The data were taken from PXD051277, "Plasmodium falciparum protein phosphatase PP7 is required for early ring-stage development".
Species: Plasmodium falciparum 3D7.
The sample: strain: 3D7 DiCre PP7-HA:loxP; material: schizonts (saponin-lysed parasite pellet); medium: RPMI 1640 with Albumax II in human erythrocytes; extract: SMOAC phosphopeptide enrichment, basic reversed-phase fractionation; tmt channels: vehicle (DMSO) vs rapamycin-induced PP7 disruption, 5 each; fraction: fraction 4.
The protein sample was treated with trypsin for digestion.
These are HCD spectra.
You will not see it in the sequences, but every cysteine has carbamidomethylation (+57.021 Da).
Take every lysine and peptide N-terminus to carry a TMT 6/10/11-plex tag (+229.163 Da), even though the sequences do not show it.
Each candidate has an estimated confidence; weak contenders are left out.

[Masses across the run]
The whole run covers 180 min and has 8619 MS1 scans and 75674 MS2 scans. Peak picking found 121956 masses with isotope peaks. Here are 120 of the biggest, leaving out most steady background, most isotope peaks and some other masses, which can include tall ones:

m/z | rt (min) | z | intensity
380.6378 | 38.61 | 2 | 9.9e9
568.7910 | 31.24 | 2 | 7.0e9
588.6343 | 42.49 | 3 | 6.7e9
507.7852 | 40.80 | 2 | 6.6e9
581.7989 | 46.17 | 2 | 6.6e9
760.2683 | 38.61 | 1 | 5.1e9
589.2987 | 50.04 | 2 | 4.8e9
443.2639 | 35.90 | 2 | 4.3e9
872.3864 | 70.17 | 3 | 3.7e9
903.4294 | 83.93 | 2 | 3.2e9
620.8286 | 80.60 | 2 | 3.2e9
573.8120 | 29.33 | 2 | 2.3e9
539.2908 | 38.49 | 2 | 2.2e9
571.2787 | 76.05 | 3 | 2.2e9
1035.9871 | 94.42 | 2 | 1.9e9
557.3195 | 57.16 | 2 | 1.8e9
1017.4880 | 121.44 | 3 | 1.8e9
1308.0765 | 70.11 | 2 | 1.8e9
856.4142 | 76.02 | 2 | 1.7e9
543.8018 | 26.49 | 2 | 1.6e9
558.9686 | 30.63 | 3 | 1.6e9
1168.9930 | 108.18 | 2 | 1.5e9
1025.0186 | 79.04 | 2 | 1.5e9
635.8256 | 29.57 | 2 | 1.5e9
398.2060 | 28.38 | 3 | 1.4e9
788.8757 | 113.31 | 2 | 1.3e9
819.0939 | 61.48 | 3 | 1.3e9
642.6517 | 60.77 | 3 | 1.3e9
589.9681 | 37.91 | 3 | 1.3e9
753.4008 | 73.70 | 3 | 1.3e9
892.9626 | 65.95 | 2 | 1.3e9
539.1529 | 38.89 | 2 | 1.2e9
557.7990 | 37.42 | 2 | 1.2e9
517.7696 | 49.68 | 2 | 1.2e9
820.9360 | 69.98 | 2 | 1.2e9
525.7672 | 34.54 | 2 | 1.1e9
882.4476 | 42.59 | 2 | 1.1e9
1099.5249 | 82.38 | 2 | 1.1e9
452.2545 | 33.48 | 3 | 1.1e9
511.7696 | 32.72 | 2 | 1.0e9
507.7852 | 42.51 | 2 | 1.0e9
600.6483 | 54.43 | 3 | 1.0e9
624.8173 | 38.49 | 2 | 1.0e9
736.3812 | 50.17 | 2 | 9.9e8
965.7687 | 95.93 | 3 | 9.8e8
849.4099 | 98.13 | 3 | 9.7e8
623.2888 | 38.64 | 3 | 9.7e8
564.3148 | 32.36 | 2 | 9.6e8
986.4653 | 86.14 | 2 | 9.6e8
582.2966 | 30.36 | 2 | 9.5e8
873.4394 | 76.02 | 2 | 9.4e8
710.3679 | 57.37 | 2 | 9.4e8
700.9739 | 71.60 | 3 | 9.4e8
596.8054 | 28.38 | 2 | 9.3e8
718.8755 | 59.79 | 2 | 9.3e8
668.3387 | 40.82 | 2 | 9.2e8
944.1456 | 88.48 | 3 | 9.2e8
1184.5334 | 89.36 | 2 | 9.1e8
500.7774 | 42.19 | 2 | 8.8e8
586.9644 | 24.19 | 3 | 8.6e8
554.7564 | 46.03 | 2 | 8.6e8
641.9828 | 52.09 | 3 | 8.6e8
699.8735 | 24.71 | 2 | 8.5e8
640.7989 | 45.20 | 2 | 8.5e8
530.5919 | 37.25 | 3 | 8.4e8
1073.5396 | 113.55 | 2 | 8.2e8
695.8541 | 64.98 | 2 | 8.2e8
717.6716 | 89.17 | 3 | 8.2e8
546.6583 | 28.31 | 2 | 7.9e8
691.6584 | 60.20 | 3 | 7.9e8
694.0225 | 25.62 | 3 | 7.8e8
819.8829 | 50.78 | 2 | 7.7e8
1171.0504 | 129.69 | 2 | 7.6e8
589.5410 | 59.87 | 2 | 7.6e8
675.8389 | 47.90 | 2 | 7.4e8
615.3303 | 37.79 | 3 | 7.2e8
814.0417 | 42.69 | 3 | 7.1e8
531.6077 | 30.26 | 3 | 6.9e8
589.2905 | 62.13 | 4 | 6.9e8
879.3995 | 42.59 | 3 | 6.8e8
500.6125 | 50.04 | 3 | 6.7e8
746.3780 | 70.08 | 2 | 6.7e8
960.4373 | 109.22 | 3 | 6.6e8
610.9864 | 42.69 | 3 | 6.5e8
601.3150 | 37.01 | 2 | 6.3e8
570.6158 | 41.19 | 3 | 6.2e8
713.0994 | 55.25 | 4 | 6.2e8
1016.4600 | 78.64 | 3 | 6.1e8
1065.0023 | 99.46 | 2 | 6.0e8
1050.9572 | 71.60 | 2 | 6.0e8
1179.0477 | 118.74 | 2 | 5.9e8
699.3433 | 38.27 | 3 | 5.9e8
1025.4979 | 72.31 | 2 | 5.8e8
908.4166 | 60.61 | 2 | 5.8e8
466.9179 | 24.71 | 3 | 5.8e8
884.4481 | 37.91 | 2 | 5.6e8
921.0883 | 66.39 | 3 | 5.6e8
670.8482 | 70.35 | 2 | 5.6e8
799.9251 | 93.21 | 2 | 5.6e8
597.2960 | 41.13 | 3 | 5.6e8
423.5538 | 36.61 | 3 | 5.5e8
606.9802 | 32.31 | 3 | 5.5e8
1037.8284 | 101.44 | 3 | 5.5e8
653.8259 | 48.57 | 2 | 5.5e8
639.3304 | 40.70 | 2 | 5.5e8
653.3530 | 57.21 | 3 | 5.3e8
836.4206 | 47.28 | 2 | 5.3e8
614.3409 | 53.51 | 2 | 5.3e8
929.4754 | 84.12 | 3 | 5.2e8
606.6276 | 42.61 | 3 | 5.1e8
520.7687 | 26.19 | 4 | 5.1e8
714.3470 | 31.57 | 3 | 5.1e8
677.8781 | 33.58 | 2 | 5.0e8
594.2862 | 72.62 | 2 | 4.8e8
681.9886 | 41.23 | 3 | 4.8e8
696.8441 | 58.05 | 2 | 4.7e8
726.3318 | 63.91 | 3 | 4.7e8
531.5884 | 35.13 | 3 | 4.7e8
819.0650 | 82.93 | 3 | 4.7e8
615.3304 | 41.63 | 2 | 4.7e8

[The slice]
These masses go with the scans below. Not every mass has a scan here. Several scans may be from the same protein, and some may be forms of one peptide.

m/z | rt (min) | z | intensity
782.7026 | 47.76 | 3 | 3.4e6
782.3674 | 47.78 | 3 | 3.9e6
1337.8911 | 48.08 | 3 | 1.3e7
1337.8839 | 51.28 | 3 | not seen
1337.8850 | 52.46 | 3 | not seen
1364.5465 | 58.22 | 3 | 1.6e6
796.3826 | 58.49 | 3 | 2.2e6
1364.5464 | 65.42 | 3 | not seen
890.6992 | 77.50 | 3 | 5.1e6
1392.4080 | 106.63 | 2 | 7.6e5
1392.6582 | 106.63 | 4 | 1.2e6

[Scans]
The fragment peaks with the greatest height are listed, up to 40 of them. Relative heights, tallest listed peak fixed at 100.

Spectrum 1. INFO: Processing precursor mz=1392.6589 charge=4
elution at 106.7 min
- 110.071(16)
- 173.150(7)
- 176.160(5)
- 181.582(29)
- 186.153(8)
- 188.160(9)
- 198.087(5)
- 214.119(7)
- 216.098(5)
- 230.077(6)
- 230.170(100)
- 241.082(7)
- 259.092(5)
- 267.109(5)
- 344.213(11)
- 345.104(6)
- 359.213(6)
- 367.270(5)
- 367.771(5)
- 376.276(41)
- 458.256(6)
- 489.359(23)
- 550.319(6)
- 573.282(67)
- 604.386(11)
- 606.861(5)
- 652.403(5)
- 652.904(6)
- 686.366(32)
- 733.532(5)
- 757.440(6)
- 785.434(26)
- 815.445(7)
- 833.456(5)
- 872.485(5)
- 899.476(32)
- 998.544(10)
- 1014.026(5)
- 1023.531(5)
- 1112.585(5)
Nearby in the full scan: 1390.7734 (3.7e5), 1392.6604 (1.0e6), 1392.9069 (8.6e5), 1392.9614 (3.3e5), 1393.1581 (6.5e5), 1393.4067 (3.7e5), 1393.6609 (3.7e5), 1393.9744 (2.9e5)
Peak annotations: {"y_1 +K": 376.276, "y_2 +I": 489.359, "y_3 +D": 604.386, "y_5 +ND": 833.456, "y_7^2+ +IK": 652.403, "b_1 +N": 344.213, "b_2 +N": 458.256, "b_3 +D": 573.282, "b_4 +L": 686.366, "b_5 +V": 785.434, "b_6 +N": 899.476, "b_7 +V": 998.544, "b_8 +N": 1112.585, "y_5-H2O": 815.445, "a_5": 757.440, "internal TN-H2O": 198.087, "internal VN": 214.119, "internal TN": 216.098, "internal ND": 230.077, "internal NDD": 345.104, "intact tag": 230.170, "y_7^2+ 13C": 652.904}
Interpretation: NNDLVNVNT(ph)VNDDVTNDDVTNDDIKNDDVT(ph)NDDIKNDDIK at M+1
Est. probability: 15%
Alternative assignments: NNDLVNVNT(ph)VNDDVTNDDVT(ph)NDDIKNDDVTNDDIKNDDIK at M+1 [15%]; NNDLVNVNTVNDDVT(ph)NDDVTNDDIKNDDVT(ph)NDDIKNDDIK at M+1 [15%]; NNDLVNVNT(ph)VNDDVT(ph)NDDVTNDDIKNDDVTNDDIKNDDIK at M+1 [15%]
These differ only in where the modification sits.

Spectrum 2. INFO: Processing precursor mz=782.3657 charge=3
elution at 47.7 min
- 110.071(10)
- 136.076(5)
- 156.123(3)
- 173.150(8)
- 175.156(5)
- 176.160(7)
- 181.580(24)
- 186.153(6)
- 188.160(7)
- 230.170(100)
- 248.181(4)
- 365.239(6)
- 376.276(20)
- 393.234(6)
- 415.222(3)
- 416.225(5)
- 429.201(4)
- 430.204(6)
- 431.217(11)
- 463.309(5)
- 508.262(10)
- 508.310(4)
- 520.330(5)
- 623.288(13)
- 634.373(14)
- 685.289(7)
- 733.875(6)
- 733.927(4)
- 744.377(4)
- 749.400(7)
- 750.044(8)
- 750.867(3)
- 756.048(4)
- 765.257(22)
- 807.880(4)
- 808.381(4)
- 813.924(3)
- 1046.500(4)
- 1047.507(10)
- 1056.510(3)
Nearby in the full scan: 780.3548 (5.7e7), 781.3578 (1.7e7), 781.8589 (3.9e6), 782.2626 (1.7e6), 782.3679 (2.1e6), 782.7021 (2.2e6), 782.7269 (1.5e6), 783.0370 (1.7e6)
Peak annotations: {"y_1 +K": 376.276, "y_2 +S": 463.309, "y_3 +G": 520.330, "y_4 +N": 634.373, "y_5 +D": 749.400, "b_1 +Y": 393.234, "b_2 +D": 508.262, "b_3 +D": 623.288, "a_1": 365.239, "immonium Y": 136.076, "intact tag": 230.170}
Interpretation: YDDNGS(ph)KYDDNGSK
Est. probability: 55%
Alternative assignments: YDDNGSKY(ph)DDNGSK [45%]
These differ only in where the modification sits.

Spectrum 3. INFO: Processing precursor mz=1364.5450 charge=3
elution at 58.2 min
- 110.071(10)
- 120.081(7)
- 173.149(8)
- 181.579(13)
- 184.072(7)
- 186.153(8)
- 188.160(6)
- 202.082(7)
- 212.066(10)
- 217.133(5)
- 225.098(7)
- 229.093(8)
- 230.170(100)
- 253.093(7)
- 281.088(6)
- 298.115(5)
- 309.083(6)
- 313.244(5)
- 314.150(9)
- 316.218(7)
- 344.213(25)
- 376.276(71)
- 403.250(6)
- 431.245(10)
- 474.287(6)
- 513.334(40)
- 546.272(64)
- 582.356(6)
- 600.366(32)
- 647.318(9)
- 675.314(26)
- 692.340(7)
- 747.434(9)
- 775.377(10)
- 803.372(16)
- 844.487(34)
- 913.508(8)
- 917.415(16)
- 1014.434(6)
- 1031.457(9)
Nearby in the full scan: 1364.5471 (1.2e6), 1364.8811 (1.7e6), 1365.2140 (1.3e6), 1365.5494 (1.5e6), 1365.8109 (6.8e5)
Peak annotations: {"y_1 +K": 376.276, "y_2 +H": 513.334, "y_3 +S": 600.366, "y_4 +F": 747.434, "y_5 +P": 844.487, "b_1 +N": 344.213, "b_2 +S": 431.245, "b_3 +D": 546.272, "b_4 +E": 675.314, "b_5 +Q": 803.372, "b_6 +N": 917.415, "b_7 +N": 1031.457, "y_3-H2O": 582.356, "y_6-H3PO4": 913.508, "b_7-NH3": 1014.434, "a_1": 316.218, "a_2": 403.250, "a_4": 647.318, "a_5": 775.377, "internal NS-H2O": 184.072, "internal NS": 202.082, "internal SH": 225.098, "internal NN": 229.093, "immonium H": 110.071, "immonium F": 120.081, "intact tag": 230.170}
Interpretation: NSDEQNNS(ph)NNNNNNSSSSNFCSNNNS(ph)PFSHK
Est. probability: 20%
Alternative assignments: NSDEQNNSNNNNNNSSSSNFCS(ph)NNNS(ph)PFSHK [15%]; NSDEQNNSNNNNNNS(ph)SSSNFCSNNNS(ph)PFSHK [10%]; NSDEQNNSNNNNNNSS(ph)SSNFCSNNNS(ph)PFSHK [10%]
These differ only in where the modification sits.

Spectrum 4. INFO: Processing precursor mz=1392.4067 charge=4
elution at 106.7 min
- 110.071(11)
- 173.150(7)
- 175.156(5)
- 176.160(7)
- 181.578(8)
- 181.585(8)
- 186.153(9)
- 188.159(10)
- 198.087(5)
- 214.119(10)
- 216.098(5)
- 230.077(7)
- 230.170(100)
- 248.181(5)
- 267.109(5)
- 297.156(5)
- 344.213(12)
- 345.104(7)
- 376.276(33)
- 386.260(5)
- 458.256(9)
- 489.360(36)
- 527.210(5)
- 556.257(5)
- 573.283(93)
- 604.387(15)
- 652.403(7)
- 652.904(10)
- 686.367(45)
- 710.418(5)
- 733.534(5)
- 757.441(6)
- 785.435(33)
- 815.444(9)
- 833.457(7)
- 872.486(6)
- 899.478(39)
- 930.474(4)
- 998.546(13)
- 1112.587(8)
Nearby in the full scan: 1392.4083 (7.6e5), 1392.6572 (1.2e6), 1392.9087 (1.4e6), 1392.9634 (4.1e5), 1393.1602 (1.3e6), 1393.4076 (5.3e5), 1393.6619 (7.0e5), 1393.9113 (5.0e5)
Peak annotations: {"y_1 +K": 376.276, "y_2 +I": 489.360, "y_3 +D": 604.387, "y_5 +ND": 833.457, "y_7^2+ +IK": 652.403, "b_1 +N": 344.213, "b_2 +N": 458.256, "b_3 +D": 573.283, "b_4 +L": 686.367, "b_5 +V": 785.435, "b_6 +N": 899.478, "b_7 +V": 998.546, "b_8 +N": 1112.587, "y_5-H2O": 815.444, "b_3-NH3": 556.257, "a_5": 757.441, "internal TN-H2O": 198.087, "internal VN": 214.119, "internal TN": 216.098, "internal ND": 230.077, "internal NDD": 345.104, "intact tag": 230.170, "y_7^2+ 13C": 652.904}
Interpretation: NNDLVNVNT(ph)VNDDVTNDDVTNDDIKNDDVT(ph)NDDIKNDDIK
Est. probability: 15%
Alternative assignments: NNDLVNVNTVNDDVT(ph)NDDVTNDDIKNDDVT(ph)NDDIKNDDIK [15%]; NNDLVNVNT(ph)VNDDVTNDDVT(ph)NDDIKNDDVTNDDIKNDDIK [15%]; NNDLVNVNTVNDDVTNDDVT(ph)NDDIKNDDVT(ph)NDDIKNDDIK [15%]
These differ only in where the modification sits.

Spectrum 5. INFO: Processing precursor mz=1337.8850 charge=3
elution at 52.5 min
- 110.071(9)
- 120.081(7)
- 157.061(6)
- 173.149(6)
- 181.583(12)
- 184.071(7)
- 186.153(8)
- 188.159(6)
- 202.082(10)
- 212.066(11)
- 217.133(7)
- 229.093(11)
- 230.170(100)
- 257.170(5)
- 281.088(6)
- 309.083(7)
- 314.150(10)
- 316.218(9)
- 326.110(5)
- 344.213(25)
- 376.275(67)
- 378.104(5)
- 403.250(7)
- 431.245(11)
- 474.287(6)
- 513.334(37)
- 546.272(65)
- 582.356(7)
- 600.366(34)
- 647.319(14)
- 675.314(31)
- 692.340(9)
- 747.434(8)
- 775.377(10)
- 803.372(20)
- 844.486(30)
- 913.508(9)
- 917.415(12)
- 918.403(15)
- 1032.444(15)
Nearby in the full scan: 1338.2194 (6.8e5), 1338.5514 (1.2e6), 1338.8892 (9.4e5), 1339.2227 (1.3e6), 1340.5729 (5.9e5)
Peak annotations: {"y_1 +K": 376.275, "y_2 +H": 513.334, "y_2^2+": 257.170, "y_3 +S": 600.366, "y_4 +F": 747.434, "y_5 +P": 844.486, "b_1 +N": 344.213, "b_2 +S": 431.245, "b_3 +D": 546.272, "b_4 +E": 675.314, "b_5 +Q": 803.372, "b_6 +N": 917.415, "y_3-H2O": 582.356, "y_6-H3PO4": 913.508, "a_1": 316.218, "a_2": 403.250, "a_4": 647.319, "a_5": 775.377, "internal NS-H2O": 184.071, "internal NS": 202.082, "internal NN": 229.093, "immonium H": 110.071, "immonium F": 120.081, "intact tag": 230.170}
Interpretation: NSDEQNNSNNNNNNSSSSNFCSNNNS(ph)PFSHK
Est. probability: 75%

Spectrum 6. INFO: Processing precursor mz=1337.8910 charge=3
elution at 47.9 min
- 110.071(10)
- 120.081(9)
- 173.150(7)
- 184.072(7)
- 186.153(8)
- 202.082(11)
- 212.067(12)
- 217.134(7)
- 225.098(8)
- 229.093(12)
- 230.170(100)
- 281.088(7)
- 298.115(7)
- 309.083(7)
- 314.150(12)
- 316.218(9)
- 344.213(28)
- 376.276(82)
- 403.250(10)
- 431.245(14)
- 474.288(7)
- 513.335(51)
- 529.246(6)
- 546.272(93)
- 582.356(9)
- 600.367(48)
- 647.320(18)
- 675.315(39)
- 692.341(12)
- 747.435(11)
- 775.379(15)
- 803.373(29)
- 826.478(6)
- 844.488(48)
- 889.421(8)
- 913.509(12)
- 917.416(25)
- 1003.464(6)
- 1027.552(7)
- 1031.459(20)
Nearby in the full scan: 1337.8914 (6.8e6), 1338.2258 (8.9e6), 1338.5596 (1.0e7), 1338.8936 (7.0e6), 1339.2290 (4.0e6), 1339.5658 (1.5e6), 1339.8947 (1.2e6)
Peak annotations: {"y_1 +K": 376.276, "y_2 +H": 513.335, "y_3 +S": 600.367, "y_4 +F": 747.435, "y_5 +P": 844.488, "b_1 +N": 344.213, "b_2 +S": 431.245, "b_3 +D": 546.272, "b_4 +E": 675.315, "b_5 +Q": 803.373, "b_6 +N": 917.416, "b_7 +N": 1031.459, "y_3-H2O": 582.356, "y_5-H2O": 826.478, "y_6-H3PO4": 913.509, "y_7-H3PO4": 1027.552, "b_3-NH3": 529.246, "a_1": 316.218, "a_2": 403.250, "a_4": 647.320, "a_5": 775.379, "a_6": 889.421, "a_7": 1003.464, "internal NS-H2O": 184.072, "internal NS": 202.082, "internal SH": 225.098, "internal NN": 229.093, "immonium H": 110.071, "immonium F": 120.081, "intact tag": 230.170}
Interpretation: NSDEQNNSNNNNNNSSSSNFCSNNNS(ph)PFSHK
Est. probability: 90%

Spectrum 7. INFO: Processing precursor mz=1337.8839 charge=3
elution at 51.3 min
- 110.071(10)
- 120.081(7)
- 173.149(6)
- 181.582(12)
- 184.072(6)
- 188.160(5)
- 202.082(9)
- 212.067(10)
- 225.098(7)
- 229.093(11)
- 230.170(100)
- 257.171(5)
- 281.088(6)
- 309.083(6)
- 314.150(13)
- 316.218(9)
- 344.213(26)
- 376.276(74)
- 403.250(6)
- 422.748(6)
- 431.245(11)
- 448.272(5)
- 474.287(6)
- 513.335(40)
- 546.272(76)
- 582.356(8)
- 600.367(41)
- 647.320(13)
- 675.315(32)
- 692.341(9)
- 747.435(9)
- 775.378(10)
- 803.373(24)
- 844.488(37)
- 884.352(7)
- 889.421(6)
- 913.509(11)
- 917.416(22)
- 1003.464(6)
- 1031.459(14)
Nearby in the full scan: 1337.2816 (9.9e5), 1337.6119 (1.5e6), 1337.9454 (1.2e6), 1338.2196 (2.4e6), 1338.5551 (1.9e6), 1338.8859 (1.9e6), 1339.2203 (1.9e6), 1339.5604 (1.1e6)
Same precursor as scan 6, but 3 min later. Recurring here: that scan's b_5, b_6, b_7, y_1, y_2, y_3, y_4 and y_5.
Peak annotations: {"y_1 +K": 376.276, "y_2 +H": 513.335, "y_2^2+": 257.171, "y_3 +S": 600.367, "y_4 +F": 747.435, "y_5 +P": 844.488, "y_5^2+": 422.748, "b_1 +N": 344.213, "b_2 +S": 431.245, "b_3 +D": 546.272, "b_4 +E": 675.315, "b_5 +Q": 803.373, "b_6 +N": 917.416, "b_7 +N": 1031.459, "y_3-H2O": 582.356, "y_6-H3PO4": 913.509, "a_1": 316.218, "a_2": 403.250, "a_4": 647.320, "a_5": 775.378, "a_6": 889.421, "a_7": 1003.464, "internal NS-H2O": 184.072, "internal NS": 202.082, "internal SH": 225.098, "internal NN": 229.093, "immonium H": 110.071, "immonium F": 120.081, "intact tag": 230.170}
Interpretation: NSDEQNNSNNNNNNSSSSNFCSNNNS(ph)PFSHK
Est. probability: 80%

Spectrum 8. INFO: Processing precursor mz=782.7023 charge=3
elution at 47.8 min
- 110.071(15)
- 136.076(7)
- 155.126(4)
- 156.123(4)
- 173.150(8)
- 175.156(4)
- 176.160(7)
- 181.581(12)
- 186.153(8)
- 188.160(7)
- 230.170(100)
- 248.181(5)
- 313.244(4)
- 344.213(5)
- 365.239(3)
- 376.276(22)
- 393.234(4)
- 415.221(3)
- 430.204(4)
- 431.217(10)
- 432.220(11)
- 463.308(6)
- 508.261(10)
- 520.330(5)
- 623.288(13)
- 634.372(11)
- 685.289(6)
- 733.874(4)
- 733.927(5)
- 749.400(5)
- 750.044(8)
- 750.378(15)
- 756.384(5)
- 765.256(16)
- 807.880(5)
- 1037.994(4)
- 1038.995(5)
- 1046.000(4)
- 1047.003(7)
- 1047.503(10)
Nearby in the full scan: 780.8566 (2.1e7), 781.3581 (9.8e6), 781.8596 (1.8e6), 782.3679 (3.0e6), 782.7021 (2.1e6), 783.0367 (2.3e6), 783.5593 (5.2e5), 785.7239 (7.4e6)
Peak annotations: {"y_1 +K": 376.276, "y_2 +S": 463.308, "y_3 +G": 520.330, "y_4 +N": 634.372, "y_5 +D": 749.400, "b_1 +Y": 393.234, "b_2 +D": 508.261, "b_3 +D": 623.288, "a_1": 365.239, "immonium Y": 136.076, "intact tag": 230.170}
Interpretation: YDDNGS(ph)KYDDNGSK at M+1
Est. probability: 55%
Alternative assignments: YDDNGSKY(ph)DDNGSK at M+1 [40%]
These differ only in where the modification sits.

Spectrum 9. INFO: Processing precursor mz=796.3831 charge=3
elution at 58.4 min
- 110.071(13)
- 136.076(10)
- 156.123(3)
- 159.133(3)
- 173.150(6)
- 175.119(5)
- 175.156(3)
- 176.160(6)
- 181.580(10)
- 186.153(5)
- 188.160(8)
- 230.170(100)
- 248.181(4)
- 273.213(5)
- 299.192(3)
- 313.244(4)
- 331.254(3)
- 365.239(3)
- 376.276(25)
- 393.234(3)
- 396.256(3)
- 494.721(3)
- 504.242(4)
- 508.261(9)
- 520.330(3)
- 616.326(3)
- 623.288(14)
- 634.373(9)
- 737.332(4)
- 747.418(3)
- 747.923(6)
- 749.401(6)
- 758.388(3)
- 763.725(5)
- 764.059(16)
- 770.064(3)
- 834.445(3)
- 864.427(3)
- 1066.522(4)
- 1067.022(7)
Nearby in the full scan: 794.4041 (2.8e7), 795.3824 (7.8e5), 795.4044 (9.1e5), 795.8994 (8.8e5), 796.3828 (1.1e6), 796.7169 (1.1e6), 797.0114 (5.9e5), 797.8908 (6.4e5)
Peak annotations: {"y_1 +K": 376.276, "y_3 +GS": 520.330, "y_4 +N": 634.373, "y_5 +D": 749.401, "y_6 +D": 864.427, "b_1 +Y": 393.234, "b_2 +D": 508.261, "b_3 +D": 623.288, "b_4 +N": 737.332, "a_1": 365.239, "prec-H3PO4^3+": 763.725, "immonium Y": 136.076, "intact tag": 230.170}
Interpretation: YDDNVS(ph)KYDDNGSK
Est. probability: 65%
Alternative assignments: YDDNVSKY(ph)DDNGSK [35%]
These differ only in where the modification sits.

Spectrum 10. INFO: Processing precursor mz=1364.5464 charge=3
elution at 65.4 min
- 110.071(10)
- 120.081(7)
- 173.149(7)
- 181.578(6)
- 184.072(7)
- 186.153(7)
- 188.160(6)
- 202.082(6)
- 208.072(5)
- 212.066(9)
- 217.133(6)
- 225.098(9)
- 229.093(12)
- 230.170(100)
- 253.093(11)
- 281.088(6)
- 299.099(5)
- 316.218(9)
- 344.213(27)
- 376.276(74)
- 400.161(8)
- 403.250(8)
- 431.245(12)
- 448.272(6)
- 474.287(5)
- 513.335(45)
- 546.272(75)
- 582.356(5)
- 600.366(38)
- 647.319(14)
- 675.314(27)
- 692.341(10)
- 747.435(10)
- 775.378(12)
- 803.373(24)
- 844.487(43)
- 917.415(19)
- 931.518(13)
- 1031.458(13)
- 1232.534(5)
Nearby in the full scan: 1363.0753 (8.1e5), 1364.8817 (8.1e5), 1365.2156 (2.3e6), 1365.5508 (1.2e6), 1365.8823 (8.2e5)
Peak annotations: {"y_1 +K": 376.276, "y_2 +H": 513.335, "y_3 +S": 600.366, "y_4 +F": 747.435, "y_5 +P": 844.487, "y_6 +S": 931.518, "b_1 +N": 344.213, "b_2 +S": 431.245, "b_3 +D": 546.272, "b_4 +E": 675.314, "b_5 +Q": 803.373, "b_6 +N": 917.415, "b_7 +N": 1031.458, "b_9 +SN": 1232.534, "y_3-H2O": 582.356, "a_1": 316.218, "a_2": 403.250, "a_4": 647.319, "a_5": 775.378, "internal NS-H2O": 184.072, "internal NS": 202.082, "internal SH": 225.098, "internal NN": 229.093, "immonium H": 110.071, "immonium F": 120.081, "intact tag": 230.170}
Interpretation: NSDEQNNSNNNNNNS(ph)SSSNFCS(ph)NNNSPFSHK
Est. probability: 10%
Alternative assignments: NSDEQNNSNNNNNNSS(ph)SSNFCS(ph)NNNSPFSHK [10%]; NSDEQNNSNNNNNNSSSS(ph)NFCS(ph)NNNSPFSHK [10%]; NSDEQNNSNNNNNNSSS(ph)SNFCS(ph)NNNSPFSHK [10%]
These differ only in where the modification sits.

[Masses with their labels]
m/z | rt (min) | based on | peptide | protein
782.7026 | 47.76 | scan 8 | YDDNGS(ph)KYDDNGSK at M+1 (site uncertain) | Uncharacterized protein (C0H5J3)
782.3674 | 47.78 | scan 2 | YDDNGS(ph)KYDDNGSK (site uncertain) | Uncharacterized protein (C0H5J3)
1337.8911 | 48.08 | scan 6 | NSDEQNNSNNNNNNSSSSNFCSNNNS(ph)PFSHK | APE1
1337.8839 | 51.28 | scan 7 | NSDEQNNSNNNNNNSSSSNFCSNNNS(ph)PFSHK (uncertain) | APE1, if the peptide is right
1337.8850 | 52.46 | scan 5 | NSDEQNNSNNNNNNSSSSNFCSNNNS(ph)PFSHK (uncertain) | APE1, if the peptide is right
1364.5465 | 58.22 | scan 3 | NSDEQNNS(ph)NNNNNNSSSSNFCSNNNS(ph)PFSHK (only a guess) | APE1, if the peptide is right
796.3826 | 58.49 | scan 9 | YDDNVS(ph)KYDDNGSK (site uncertain) | Uncharacterized protein (C0H5J3)
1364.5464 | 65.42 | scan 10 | NSDEQNNSNNNNNNS(ph)SSSNFCS(ph)NNNSPFSHK (only a guess) | APE1, if the peptide is right
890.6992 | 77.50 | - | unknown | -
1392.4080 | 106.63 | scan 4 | NNDLVNVNT(ph)VNDDVTNDDVTNDDIKNDDVT(ph)NDDIKNDDIK (only a guess) | Uncharacterized protein (C0H5J3), if the peptide is right
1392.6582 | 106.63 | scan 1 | NNDLVNVNT(ph)VNDDVTNDDVTNDDIKNDDVT(ph)NDDIKNDDIK at M+1 (only a guess) | Uncharacterized protein (C0H5J3), if the peptide is right

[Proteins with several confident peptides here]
- Scans 2, 8 and 9: 2 peptides of Uncharacterized protein (PF3D7_1359700, C0H5J3). These scans cover residues 2628-2641 and 2656-2669 of its 3698 residues. Scans 1 and 4 may belong here too.